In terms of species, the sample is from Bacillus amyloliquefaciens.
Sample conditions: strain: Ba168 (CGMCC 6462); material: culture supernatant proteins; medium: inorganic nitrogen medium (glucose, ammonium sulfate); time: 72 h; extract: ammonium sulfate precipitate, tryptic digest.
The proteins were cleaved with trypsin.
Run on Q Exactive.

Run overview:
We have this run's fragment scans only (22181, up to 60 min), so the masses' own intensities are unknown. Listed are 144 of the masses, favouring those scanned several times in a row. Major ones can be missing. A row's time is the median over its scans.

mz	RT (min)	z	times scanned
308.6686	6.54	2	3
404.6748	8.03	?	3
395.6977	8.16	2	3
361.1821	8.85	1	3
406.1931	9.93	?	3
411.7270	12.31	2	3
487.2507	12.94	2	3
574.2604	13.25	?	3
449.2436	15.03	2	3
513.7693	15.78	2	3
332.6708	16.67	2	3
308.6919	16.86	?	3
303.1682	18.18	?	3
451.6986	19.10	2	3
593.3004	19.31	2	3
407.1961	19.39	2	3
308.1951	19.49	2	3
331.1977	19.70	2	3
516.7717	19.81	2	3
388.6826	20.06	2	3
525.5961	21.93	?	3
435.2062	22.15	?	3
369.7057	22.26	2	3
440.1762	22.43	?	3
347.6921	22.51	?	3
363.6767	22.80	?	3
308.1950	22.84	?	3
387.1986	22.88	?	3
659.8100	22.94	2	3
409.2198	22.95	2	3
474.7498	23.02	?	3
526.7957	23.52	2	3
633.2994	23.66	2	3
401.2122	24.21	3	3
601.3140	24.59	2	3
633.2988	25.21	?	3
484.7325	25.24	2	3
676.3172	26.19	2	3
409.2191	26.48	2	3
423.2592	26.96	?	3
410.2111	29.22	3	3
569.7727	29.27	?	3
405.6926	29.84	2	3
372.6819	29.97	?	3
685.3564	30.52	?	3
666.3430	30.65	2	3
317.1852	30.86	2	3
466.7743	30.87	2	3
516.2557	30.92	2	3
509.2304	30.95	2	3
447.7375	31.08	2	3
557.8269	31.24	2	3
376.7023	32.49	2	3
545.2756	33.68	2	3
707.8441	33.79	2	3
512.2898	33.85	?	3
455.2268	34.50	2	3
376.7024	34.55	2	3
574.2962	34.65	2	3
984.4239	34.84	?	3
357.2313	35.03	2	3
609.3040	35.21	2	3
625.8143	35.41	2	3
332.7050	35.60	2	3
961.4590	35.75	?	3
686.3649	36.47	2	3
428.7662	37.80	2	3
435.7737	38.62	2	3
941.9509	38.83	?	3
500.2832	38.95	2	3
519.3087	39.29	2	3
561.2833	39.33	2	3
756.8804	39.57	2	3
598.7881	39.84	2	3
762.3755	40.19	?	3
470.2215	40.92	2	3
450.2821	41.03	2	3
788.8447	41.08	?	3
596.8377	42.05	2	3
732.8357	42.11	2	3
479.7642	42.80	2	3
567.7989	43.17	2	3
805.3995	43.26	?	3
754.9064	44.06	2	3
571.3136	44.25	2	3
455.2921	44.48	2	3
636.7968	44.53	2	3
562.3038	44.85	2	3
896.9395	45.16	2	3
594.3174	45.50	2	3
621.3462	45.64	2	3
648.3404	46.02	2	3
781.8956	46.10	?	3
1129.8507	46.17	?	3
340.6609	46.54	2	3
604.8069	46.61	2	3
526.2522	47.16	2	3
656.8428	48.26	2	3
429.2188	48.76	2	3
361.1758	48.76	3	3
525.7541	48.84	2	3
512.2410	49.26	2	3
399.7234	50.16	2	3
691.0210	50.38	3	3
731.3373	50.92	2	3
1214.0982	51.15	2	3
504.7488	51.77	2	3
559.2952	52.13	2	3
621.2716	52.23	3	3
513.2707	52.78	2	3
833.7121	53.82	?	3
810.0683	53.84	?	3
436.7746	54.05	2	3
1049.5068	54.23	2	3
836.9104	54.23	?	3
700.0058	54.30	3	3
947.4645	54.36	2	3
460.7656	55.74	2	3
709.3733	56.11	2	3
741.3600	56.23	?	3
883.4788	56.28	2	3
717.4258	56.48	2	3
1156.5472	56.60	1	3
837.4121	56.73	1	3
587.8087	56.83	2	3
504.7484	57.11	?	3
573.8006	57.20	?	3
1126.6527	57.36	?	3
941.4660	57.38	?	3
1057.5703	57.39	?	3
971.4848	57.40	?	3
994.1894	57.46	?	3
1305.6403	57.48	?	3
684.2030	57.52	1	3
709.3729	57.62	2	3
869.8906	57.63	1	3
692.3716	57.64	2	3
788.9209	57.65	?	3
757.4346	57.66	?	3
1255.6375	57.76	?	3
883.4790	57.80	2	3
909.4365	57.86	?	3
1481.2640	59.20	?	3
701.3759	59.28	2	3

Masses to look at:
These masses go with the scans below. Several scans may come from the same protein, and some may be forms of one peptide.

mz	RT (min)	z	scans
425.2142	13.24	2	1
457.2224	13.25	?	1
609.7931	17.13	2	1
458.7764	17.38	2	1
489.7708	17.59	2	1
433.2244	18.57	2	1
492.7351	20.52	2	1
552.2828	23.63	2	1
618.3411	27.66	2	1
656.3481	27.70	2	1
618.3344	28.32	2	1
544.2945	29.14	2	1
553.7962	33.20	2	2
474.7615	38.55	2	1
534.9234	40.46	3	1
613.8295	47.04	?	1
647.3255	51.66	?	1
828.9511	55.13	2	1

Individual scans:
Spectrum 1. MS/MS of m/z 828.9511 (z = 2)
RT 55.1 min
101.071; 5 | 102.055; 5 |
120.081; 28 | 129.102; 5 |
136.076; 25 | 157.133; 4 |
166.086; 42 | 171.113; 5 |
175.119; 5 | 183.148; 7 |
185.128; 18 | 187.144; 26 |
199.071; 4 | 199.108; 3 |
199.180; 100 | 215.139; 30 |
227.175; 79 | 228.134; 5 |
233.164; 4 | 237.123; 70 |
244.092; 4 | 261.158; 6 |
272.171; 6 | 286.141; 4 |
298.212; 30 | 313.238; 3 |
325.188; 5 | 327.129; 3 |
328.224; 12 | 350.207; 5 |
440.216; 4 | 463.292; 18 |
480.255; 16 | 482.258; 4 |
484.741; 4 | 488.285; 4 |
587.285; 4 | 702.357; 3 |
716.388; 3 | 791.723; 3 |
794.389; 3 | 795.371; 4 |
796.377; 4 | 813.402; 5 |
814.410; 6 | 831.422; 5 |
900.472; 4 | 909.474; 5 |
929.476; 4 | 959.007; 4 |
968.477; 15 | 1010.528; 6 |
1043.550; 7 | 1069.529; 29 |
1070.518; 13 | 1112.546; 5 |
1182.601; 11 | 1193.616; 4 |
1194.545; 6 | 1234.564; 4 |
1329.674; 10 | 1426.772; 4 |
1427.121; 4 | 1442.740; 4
Candidates:
#1 TIIFITHDLDEALR | 99%
Source protein: Quaternary amine transport ATP-binding protein (opuAA, A0A9Q3LK42)
Peak labels: 215.139: b2 | 1069.529: y9 | 120.081: imm F | 187.144: a2 | 968.477: y8 | 328.224: b3 | 1182.601: y10 | 1329.674: y11 | 814.410: y7-NH3 | 831.422: y7 | 175.119: y1 | 813.402: y7-H2O | 102.055: imm E | 488.285: y4 | 484.741: y8++ | 1442.740: y12 | 716.388: y6

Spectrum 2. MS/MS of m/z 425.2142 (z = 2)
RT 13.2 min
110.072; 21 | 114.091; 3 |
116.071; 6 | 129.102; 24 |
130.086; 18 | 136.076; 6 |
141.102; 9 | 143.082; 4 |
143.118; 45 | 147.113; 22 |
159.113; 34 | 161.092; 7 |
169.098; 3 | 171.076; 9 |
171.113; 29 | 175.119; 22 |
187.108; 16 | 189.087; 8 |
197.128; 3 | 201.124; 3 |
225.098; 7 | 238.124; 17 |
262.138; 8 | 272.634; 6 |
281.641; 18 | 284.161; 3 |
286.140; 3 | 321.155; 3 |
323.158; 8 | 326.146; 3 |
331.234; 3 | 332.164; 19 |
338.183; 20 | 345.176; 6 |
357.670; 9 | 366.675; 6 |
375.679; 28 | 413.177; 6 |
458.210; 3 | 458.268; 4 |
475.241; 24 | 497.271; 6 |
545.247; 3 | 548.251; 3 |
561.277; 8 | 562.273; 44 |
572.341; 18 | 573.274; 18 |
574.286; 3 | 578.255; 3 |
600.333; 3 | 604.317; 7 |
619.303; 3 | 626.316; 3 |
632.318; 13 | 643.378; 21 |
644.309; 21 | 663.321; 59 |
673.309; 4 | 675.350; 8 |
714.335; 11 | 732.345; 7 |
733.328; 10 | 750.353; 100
Candidates:
#1 VSTSHYR | 99%
Source protein: SH3 domain-containing protein (PV946_03305, A0AAP3YCK4)
Peak labels: 750.353: y6 | 663.321: y5 | 562.273: y4 | 159.113: a2 | 375.679: y6++ | 475.241: y3 | 175.119: y1 | 110.072: imm H | 338.183: y2 | 332.164: y5++ | 281.641: y4++ | 187.108: b2 | 733.328: y6-NH3 | 171.076: int(ST-H2O) | 189.087: int(ST) | 323.158: y5-H2O++ | 161.092: int(ST-CO) | 732.345: y6-H2O | 225.098: int(SH) | 136.076: imm Y | 272.634: y4-H2O++ | 413.177: int(STSH) | 366.675: y6-H2O++ | 169.098: b2-H2O | 545.247: y4-NH3 | 321.155: y2-NH3 | 326.146: int(TSH) | 458.210: y3-NH3

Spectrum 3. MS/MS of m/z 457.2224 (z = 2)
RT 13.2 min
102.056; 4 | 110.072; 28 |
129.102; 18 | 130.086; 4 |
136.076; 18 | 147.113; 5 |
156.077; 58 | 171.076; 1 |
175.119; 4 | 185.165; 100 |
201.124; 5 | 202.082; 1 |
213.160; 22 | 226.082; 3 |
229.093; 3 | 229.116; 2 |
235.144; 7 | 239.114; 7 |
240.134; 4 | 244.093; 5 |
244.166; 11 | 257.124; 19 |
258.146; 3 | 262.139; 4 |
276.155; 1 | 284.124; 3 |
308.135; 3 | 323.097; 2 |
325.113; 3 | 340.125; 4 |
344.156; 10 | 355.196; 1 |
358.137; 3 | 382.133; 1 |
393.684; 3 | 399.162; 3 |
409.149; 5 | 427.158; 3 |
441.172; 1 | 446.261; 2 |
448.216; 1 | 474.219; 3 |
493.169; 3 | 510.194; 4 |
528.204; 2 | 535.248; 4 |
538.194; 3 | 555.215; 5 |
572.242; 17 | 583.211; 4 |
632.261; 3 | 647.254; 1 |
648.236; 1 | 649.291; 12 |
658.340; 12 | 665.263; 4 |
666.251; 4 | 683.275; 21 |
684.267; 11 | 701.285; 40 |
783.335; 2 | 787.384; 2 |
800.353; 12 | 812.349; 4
Candidates:
#1 LVENNSTH | 99%
Source protein: DUF3243 domain-containing protein (BKP66_01040, A0AAP3YG04)
Peak labels: 185.165: a2 | 156.077: y1 | 701.285: y6 | 110.072: imm H | 213.160: b2 | 683.275: y6-H2O | 257.124: y2 | 572.242: y5 | 800.353: y7 | 344.156: y3 | 239.114: y2-H2O | 555.215: y5-NH3 | 201.124: int(VE-CO) | 244.093: int(EN) | 340.125: int(ENN-H2O) | 102.056: imm E | 226.082: int(EN-H2O) | 229.093: int(NN) | 358.137: int(ENN) | 229.116: int(VE) | 441.172: y4-NH3 | 448.216: precursor-H2O++ | 202.082: int(NS)

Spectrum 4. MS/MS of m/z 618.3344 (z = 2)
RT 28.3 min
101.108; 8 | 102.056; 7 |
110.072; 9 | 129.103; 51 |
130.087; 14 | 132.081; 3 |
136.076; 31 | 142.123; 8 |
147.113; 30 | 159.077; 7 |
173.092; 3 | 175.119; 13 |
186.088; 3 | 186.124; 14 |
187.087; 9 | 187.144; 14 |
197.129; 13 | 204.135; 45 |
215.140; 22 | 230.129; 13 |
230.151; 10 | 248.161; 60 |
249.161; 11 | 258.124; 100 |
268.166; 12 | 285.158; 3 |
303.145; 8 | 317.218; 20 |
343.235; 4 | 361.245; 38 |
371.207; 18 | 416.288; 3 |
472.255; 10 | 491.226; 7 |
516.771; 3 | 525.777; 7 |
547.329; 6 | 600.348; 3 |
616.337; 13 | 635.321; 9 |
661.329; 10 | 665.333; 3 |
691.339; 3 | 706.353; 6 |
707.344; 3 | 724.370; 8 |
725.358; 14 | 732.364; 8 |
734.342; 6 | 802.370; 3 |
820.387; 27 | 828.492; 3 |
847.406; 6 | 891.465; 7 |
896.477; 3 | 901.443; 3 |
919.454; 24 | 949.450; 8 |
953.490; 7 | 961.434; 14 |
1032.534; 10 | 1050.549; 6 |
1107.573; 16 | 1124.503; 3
Candidates:
#1 KGPGTSYEVIGK | 99%
Source protein: SH3 domain-containing protein (PV946_03305, A0AAP3YCK4)
Peak labels: 129.103: y1-H2O | 204.135: y2 | 136.076: imm Y | 147.113: y1 | 820.387: b8 | 919.454: b9 | 317.218: y3 | 1107.573: y11 | 186.124: b2 | 130.087: y1-NH3 | 1032.534: b10 | 101.108: a1 | 525.777: y10++ | 102.056: imm E | 953.490: y9 | 1050.549: y10 | 516.771: b10++ | 901.443: b9-H2O | 416.288: y4 | 802.370: b8-H2O | 691.339: b7 | 896.477: y8

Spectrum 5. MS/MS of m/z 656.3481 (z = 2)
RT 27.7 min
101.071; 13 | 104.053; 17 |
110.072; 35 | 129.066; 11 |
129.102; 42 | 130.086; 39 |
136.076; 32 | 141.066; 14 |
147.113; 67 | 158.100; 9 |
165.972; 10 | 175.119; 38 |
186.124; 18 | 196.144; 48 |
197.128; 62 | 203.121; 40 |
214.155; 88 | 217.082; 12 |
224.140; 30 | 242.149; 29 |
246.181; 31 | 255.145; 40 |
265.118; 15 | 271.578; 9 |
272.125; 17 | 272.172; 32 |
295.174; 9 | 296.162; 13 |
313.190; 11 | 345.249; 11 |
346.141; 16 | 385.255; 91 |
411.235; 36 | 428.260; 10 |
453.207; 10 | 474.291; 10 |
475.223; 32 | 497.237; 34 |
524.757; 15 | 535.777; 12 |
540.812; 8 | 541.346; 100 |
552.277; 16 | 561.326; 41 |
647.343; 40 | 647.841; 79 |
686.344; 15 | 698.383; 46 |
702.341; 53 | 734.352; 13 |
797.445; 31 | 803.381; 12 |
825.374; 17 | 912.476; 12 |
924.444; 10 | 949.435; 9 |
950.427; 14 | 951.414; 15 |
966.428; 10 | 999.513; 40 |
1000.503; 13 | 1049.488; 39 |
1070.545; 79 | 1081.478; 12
Candidates:
#1 QLASDVHSEVVK | 99%
Source protein: SH3 domain-containing protein (PV946_03305, A0AAP3YCK4)
Peak labels: 214.155: a2 | 647.841: precursor-NH3++ | 1070.545: y10 | 147.113: y1 | 698.383: y6 | 129.102: y1-H2O | 561.326: y5 | 999.513: y9 | 647.343: precursor-H2O++ | 1049.488: b10-NH3 | 130.086: y1-NH3 | 110.072: imm H | 497.237: b5-H2O | 475.223: b9-H2O++ | 797.445: y7 | 246.181: y2 | 224.140: b2-H2O | 242.149: b2 | 524.757: b10-H2O++ | 950.427: b9-NH3 | 734.352: b7-NH3 | 296.162: b3-NH3 | 101.071: a1 | 535.777: y10++ | 912.476: y8 | 217.082: int(SE) | 313.190: b3 | 345.249: y3 | 453.207: int(VHSE) | 474.291: y4 | 949.435: b9-H2O | 295.174: b3-H2O

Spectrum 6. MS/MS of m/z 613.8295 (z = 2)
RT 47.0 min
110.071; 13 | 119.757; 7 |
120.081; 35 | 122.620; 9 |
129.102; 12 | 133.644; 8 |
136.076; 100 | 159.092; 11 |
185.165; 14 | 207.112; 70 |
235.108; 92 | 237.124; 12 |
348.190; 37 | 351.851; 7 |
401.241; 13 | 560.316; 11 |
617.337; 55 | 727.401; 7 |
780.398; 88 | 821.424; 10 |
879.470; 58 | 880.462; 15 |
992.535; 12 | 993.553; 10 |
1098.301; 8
Candidates:
#1 AYIVYGGTNLR | 99%
Source protein: SH3 domain-containing protein (PV946_03305, A0AAP3YCK4)
Peak labels: 136.076: imm Y | 235.108: b2 | 780.398: y7 | 207.112: a2 | 879.470: y8 | 617.337: y6 | 348.190: b3 | 560.316: y5

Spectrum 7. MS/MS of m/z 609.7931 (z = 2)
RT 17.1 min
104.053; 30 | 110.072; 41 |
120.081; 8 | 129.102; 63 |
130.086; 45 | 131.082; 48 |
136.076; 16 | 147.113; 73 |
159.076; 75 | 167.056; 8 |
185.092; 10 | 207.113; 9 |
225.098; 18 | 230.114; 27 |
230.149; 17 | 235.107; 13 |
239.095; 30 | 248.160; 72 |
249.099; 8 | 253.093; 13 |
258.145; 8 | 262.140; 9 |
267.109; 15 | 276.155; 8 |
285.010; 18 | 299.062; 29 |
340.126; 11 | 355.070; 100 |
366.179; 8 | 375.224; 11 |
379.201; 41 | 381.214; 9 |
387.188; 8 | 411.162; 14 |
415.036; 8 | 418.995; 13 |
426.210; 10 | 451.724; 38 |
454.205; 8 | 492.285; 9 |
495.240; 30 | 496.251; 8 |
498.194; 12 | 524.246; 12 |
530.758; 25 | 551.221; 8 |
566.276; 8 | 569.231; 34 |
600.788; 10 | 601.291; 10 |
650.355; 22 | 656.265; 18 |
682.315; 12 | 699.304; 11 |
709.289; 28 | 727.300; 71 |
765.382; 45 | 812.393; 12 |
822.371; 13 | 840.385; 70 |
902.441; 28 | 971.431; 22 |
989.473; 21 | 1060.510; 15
Candidates:
#1 SAASHDSAIMTK | 99%
Source protein: SH3 domain-containing protein (PV946_03305, A0AAP3YCK4)
Peak labels: 159.076: b2 | 147.113: y1 | 248.160: y2 | 727.300: b8 | 840.385: b9 | 129.102: y1-H2O | 131.082: a2 | 130.086: y1-NH3 | 765.382: y7 | 110.072: imm H | 379.201: y3 | 451.724: y8++ | 569.231: b6 | 104.053: imm M | 495.240: y9++ | 709.289: b8-H2O | 902.441: y8 | 230.114: b3 | 530.758: y10++ | 650.355: y6 | 971.431: b10 | 989.473: y9 | 656.265: b7 | 225.098: int(SH) | 230.149: y2-H2O | 1060.510: y10 | 411.162: int(ASHD) | 822.371: b9-H2O | 253.093: int(HD) | 812.393: a9 | 699.304: a8 | 340.126: int(SHD) | 601.291: precursor-H2O++ isotope | 426.210: a5 | 600.788: precursor-H2O++ | 492.285: y4 | 454.205: b5 | 551.221: b6-H2O | 566.276: y11++ | 387.188: int(DSAI)

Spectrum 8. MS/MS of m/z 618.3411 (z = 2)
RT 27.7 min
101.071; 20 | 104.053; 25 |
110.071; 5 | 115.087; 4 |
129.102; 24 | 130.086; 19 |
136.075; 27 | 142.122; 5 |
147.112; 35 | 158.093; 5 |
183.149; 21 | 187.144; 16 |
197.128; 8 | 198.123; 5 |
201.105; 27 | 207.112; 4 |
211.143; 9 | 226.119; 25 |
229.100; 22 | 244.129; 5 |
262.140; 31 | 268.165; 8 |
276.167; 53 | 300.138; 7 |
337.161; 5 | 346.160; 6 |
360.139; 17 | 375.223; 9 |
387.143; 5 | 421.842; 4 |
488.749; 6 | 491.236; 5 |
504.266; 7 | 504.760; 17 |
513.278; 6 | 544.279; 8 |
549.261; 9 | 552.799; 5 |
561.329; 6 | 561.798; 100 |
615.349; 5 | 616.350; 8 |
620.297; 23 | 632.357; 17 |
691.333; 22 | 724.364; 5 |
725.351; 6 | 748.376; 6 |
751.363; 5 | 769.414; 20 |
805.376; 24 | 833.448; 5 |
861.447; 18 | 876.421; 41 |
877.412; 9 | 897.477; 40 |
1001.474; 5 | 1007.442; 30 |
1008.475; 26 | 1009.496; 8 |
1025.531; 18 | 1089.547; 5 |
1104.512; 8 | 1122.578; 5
Candidates:
#1 LPQGAHASVLDK | 99%
Source protein: SH3 domain-containing protein (PV946_03305, A0AAP3YCK4)
Peak labels: 561.798: y11++ | 897.477: y9 | 147.112: y1 | 262.140: y2 | 226.119: int(PQ) | 129.102: y1-H2O | 183.149: a2 | 769.414: y7 | 101.071: imm Q | 130.086: y1-NH3 | 861.447: b9 | 1025.531: y10 | 632.357: y6 | 504.760: y10-NH3++ | 375.223: y3 | 211.143: b2 | 504.266: y10-H2O++ | 513.278: y10++ | 561.329: y5 | 1122.578: y11 | 1089.547: b11 | 491.236: int(PQGAH) | 198.123: int(PQ-CO) | 244.129: y2-H2O | 552.799: y11-H2O++ | 337.161: int(GAHA) | 110.071: imm H
Apparently also in the isolation window: MPMANAASADTR, charge 2, m/z 618.28; its peaks: 229.100: b2 | 276.167: y2 | 360.139: b3 | 549.261: y5 | 620.297: y6 | 691.333: y7 | 805.376: y8 | 876.421: y9 | 1104.512: y11

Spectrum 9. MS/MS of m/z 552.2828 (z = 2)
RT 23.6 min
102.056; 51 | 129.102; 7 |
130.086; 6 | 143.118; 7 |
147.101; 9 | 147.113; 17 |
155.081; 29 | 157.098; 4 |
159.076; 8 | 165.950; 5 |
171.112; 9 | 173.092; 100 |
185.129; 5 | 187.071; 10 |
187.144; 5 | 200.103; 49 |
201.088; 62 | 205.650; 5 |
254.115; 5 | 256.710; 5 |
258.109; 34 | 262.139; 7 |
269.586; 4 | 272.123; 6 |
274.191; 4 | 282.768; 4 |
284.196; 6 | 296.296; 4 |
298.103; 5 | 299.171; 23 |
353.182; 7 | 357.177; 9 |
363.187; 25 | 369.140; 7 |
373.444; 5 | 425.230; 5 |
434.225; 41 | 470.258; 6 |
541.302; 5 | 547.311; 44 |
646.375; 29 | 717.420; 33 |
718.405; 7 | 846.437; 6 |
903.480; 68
Candidates:
#1 AEGEAVIATDK | 99%
Source protein: SH3 domain-containing protein (PV946_03305, A0AAP3YCK4)
Peak labels: 173.092: a2 | 903.480: y9 | 201.088: b2 | 102.056: imm E | 547.311: y5 | 434.225: y4 | 258.109: b3 | 717.420: y7 | 646.375: y6 | 363.187: y3 | 147.113: y1 | 187.071: int(EG) | 171.112: int(AV) | 357.177: int(GEAV) | 159.076: int(EG-CO) | 262.139: y2 | 143.118: int(AV-CO) | 369.140: b4-H2O | 129.102: y1-H2O | 284.196: int(AVI) | 130.086: y1-NH3 | 185.129: int(IA)

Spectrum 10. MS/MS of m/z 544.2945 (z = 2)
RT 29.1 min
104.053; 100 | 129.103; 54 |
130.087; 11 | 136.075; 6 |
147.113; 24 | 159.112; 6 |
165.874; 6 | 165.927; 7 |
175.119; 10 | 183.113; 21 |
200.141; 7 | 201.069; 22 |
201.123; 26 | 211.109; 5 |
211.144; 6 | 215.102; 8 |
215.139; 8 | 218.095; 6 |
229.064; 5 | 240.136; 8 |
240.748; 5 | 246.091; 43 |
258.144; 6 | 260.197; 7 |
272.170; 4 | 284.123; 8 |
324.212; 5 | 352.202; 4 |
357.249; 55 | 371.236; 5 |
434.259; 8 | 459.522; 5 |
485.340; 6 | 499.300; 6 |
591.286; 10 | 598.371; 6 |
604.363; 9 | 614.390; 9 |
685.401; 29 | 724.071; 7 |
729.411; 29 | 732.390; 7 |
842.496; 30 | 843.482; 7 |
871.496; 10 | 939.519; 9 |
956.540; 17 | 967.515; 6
Candidates:
#1 MNLDEKPIK | 99%
Source protein: Quaternary amine transport ATP-binding protein (opuAA, A0A9Q3LK42)
Peak labels: 104.053: imm M | 357.249: y3 | 129.103: y1-H2O | 246.091: b2 | 842.496: y7 | 729.411: y6 | 147.113: y1 | 956.540: y8 | 130.087: y1-NH3 | 614.390: y5 | 939.519: y8-NH3 | 240.136: int(EK-H2O) | 260.197: y2 | 485.340: y4 | 258.144: int(EK) | 211.144: int(PI) | 218.095: a2 | 229.064: b2-NH3
Apparently also in the isolation window: VDSVSVQPVR, charge 2, m/z 543.30; its peaks: 175.119: y1 | 215.102: b2 | 371.236: y3 | 499.300: y4 | 685.401: y6 | 871.496: y8

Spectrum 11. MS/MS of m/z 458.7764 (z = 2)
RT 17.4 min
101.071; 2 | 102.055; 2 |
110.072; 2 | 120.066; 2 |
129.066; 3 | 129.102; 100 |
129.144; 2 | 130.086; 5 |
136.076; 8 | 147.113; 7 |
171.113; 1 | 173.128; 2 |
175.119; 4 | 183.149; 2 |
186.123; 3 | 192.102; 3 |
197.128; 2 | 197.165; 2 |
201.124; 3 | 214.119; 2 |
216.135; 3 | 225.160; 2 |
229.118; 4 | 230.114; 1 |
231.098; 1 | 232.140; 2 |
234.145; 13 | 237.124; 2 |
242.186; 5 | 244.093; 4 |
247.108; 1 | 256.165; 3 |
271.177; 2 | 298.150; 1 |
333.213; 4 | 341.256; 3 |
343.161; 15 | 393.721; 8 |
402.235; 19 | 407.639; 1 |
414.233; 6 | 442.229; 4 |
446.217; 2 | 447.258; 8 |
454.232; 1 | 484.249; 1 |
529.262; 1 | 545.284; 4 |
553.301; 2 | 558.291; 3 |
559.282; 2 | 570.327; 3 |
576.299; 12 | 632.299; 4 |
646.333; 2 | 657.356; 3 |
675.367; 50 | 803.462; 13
Candidates:
#1 IKVENVSK | 99%
Source protein: Quaternary amine transport ATP-binding protein (opuAA, A0A9Q3LK42)
Peak labels: 129.102: y1-H2O | 675.367: y6 | 402.235: y7++ | 343.161: int(VEN) | 803.462: y7 | 234.145: y2 | 576.299: y5 | 393.721: y7-NH3++ | 447.258: y4 | 147.113: y1 | 130.086: y1-NH3 | 242.186: b2 | 442.229: int(VENV) | 244.093: int(EN) | 229.118: int(VE) | 333.213: y3 | 657.356: y6-H2O | 558.291: y5-H2O | 216.135: y2-H2O | 186.123: int(NV-CO) | 201.124: int(VE-CO) | 341.256: b3 | 102.055: imm E | 225.160: b2-NH3 | 214.119: int(NV)

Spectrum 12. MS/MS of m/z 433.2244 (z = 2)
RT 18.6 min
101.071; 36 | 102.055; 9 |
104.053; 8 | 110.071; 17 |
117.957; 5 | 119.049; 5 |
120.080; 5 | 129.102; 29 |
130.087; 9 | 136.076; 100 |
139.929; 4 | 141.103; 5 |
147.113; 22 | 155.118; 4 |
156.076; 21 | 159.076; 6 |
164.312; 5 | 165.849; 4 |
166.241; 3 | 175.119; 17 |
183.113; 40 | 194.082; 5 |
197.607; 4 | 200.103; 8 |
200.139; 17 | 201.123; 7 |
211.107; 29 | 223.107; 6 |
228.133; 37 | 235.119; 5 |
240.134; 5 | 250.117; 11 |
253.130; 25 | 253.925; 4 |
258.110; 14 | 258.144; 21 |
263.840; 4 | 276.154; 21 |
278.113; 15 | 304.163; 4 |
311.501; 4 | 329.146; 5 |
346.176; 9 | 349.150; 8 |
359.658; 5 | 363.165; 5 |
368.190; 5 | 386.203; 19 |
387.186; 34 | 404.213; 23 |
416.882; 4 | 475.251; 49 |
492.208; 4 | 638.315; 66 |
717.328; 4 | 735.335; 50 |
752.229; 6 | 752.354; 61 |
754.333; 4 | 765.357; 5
Candidates:
#1 LNYAQEK | 99%
Source protein: DUF3243 domain-containing protein (BKP66_01040, A0AAP3YG04)
Peak labels: 136.076: imm Y | 638.315: y5 | 752.354: y6 | 735.335: y6-NH3 | 475.251: y4 | 228.133: b2 | 101.071: imm Q | 387.186: y3-NH3 | 129.102: y1-H2O | 211.107: b2-NH3 | 404.213: y3 | 147.113: y1 | 276.154: y2 | 258.144: y2-H2O | 386.203: y3-H2O | 200.139: a2 | 278.113: int(NY) | 258.110: int(QE) | 250.117: int(NY-CO) | 130.087: y1-NH3 | 102.055: imm E | 349.150: int(NYA) | 200.103: int(AQ) | 329.146: int(AQE) | 363.165: int(YAQ) | 492.208: int(YAQE)

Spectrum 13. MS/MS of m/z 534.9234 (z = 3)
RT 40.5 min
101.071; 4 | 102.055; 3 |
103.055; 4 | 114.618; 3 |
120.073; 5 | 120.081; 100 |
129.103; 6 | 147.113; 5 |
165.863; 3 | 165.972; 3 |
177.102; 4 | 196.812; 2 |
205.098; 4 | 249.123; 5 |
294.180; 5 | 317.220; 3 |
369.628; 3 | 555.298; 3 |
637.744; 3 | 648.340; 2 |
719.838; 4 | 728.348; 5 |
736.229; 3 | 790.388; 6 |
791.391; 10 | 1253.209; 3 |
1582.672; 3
Candidates: no peptide assigned

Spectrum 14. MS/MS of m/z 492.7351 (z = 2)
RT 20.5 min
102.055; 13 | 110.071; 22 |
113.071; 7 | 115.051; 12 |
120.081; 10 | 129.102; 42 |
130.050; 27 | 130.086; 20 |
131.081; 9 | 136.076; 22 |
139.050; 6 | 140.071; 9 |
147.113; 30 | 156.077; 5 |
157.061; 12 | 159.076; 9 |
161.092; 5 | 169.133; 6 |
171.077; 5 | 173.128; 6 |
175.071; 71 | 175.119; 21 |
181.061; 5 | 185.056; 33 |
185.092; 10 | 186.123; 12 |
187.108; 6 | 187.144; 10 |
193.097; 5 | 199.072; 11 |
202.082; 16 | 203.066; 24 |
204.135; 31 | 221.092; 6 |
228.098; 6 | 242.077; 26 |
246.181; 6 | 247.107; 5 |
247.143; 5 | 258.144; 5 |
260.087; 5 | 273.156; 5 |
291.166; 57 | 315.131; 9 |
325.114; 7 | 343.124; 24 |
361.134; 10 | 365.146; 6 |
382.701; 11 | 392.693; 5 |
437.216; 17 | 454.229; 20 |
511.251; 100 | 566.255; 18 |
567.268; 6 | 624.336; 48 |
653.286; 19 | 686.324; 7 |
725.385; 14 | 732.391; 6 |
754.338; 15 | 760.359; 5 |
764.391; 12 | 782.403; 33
Candidates:
#1 DSGTIGYSGK | 99%
Source protein: SH3 domain-containing protein (PV946_03305, A0AAP3YCK4)
Peak labels: 511.251: y5 | 175.071: a2 | 291.166: y3 | 624.336: y6 | 129.102: y1-H2O | 782.403: y8 | 185.056: b2-H2O | 204.135: y2 | 147.113: y1 | 242.077: b3-H2O | 343.124: b4-H2O | 203.066: b2 | 136.076: imm Y | 454.229: y4 | 130.086: y1-NH3 | 725.385: y7 | 764.391: y8-H2O | 186.123: y2-H2O | 382.701: y8-H2O++ | 361.134: b4 | 159.076: int(GT) | 131.081: int(GT-CO) | 221.092: int(GY) | 187.108: y2-NH3 | 365.146: int(GYSG) | 273.156: y3-H2O | 260.087: b3 | 193.097: int(GY-CO)

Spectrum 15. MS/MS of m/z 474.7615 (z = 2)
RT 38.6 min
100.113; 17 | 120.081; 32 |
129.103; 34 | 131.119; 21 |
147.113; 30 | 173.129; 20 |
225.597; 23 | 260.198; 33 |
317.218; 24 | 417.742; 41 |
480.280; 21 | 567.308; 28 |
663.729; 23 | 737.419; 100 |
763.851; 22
Candidates:
#1 GGPGLSYGIK | 99%
Source protein: SH3 domain-containing protein (PV946_03305, A0AAP3YCK4)
Peak labels: 737.419: y7 | 417.742: y8++ | 129.103: y1-H2O | 260.198: y2 | 147.113: y1 | 567.308: y5 | 317.218: y3 | 480.280: y4

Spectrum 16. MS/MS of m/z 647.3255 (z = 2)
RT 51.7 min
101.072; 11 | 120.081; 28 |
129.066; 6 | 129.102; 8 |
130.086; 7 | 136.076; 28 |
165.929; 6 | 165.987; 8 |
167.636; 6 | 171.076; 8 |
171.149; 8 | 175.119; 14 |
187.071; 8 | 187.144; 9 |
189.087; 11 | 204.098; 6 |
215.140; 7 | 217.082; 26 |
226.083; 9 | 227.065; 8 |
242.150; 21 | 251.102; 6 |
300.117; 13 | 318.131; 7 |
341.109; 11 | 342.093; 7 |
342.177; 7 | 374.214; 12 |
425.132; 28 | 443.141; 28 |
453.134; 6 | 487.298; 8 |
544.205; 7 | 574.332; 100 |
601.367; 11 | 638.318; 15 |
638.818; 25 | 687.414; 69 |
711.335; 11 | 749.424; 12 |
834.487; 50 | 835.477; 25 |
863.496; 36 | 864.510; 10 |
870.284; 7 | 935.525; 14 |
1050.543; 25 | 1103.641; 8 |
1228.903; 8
Candidates:
#1 QDDTFISLQAR | 99%
Source protein: SH3 domain-containing protein (PV946_03305, A0AAP3YCK4)
Peak labels: 574.332: y5 | 687.414: y6 | 834.487: y7 | 443.141: b4-NH3 | 120.081: imm F | 217.082: int(DT) | 1050.543: y9 | 638.818: precursor-NH3++ | 242.150: int(LQ) | 638.318: precursor-H2O++ | 175.119: y1 | 935.525: y8 | 374.214: y3 | 101.072: a1 | 341.109: b3-H2O | 189.087: int(DT-CO) | 226.083: b2-H2O | 487.298: y4 | 227.065: b2-NH3 | 342.093: b3-NH3

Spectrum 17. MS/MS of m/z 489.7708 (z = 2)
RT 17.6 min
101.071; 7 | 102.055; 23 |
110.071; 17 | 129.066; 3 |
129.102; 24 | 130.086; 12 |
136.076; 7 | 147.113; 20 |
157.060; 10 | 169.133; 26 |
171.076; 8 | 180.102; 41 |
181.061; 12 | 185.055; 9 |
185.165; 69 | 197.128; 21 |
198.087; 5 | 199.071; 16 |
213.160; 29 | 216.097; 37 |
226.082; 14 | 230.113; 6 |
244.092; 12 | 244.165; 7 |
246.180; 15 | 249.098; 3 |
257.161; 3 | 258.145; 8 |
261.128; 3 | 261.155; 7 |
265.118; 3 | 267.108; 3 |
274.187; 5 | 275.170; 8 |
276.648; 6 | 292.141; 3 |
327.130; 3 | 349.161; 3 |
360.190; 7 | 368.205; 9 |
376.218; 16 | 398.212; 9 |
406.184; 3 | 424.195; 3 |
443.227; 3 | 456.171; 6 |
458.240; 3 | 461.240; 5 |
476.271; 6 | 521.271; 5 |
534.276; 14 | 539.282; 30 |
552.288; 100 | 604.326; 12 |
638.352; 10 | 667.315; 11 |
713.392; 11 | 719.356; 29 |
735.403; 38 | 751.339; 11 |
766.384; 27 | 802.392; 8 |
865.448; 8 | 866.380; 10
Candidates:
#1 IVVDPGHGGK | 99%
Source protein: SH3 domain-containing protein (PV946_03305, A0AAP3YCK4)
Peak labels: 552.288: y6 | 185.165: a2 | 213.160: b2 | 766.384: y8 | 129.102: y1-H2O | 147.113: y1 | 110.071: imm H | 130.086: y1-NH3 | 667.315: y7 | 398.212: y4 | 865.448: y9 | 261.155: y3 | 276.648: y6++ | 292.141: int(PGH) | 349.161: int(PGHG) | 406.184: int(PGHGG)

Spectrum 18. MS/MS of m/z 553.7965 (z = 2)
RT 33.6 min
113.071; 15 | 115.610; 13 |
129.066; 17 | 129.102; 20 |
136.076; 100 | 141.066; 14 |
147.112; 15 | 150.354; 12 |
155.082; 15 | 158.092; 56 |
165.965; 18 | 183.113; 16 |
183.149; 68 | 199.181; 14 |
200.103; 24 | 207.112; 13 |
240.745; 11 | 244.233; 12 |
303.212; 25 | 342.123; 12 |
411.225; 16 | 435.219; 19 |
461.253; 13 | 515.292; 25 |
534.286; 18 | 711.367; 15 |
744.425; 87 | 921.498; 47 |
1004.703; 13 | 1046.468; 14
Candidates:
#1 GAAYPIVGSSGK | 95%
Source protein: SH3 domain-containing protein (PV946_03305, A0AAP3YCK4)
Peak labels: 136.076: imm Y | 744.425: y8 | 200.103: b3 | 129.102: y1-H2O | 435.219: y5 | 534.286: y6 | 129.066: b2 | 147.112: y1

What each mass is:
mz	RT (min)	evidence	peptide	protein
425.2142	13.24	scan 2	VSTSHYR	SH3 domain-containing protein (A0AAP3YCK4)
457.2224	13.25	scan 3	LVENNSTH	DUF3243 domain-containing protein (A0AAP3YG04)
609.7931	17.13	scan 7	SAASHDSAIMTK	SH3 domain-containing protein (A0AAP3YCK4)
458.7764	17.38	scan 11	IKVENVSK	opuAA
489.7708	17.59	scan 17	IVVDPGHGGK	SH3 domain-containing protein (A0AAP3YCK4)
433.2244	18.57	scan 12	LNYAQEK	DUF3243 domain-containing protein (A0AAP3YG04)
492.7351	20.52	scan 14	DSGTIGYSGK	SH3 domain-containing protein (A0AAP3YCK4)
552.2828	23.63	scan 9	AEGEAVIATDK	SH3 domain-containing protein (A0AAP3YCK4)
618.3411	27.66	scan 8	LPQGAHASVLDK	SH3 domain-containing protein (A0AAP3YCK4)
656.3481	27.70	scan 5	QLASDVHSEVVK	SH3 domain-containing protein (A0AAP3YCK4)
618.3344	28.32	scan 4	KGPGTSYEVIGK	SH3 domain-containing protein (A0AAP3YCK4)
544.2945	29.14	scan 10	MNLDEKPIK	opuAA
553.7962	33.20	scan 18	GAAYPIVGSSGK	SH3 domain-containing protein (A0AAP3YCK4)
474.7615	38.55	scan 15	GGPGLSYGIK	SH3 domain-containing protein (A0AAP3YCK4)
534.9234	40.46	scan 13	no label	-
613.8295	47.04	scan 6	AYIVYGGTNLR	SH3 domain-containing protein (A0AAP3YCK4)
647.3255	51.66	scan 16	QDDTFISLQAR	SH3 domain-containing protein (A0AAP3YCK4)
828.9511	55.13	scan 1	TIIFITHDLDEALR	opuAA

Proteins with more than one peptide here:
- Scans 1, 10 and 11: 3 peptides of Quaternary amine transport ATP-binding protein (opuAA, A0A9Q3LK42). These scans cover residues 1-17 and 222-235 of its 418 residues.
- Scans 2, 4, 5, 6, 7, 8, 9, 14, 15, 16, 17 and 18: 12 peptides of SH3 domain-containing protein (PV946_03305, A0AAP3YCK4). These scans cover residues 28-38, 43-52, 116-139, 192-203, 262-272, 288-299, 347-366, 395-412 and 445-456 of its 520 residues.
- Scans 3 and 12: 2 peptides of DUF3243 domain-containing protein (BKP66_01040, A0AAP3YG04). These scans cover residues 18-24 and 78-85 of its 85 residues.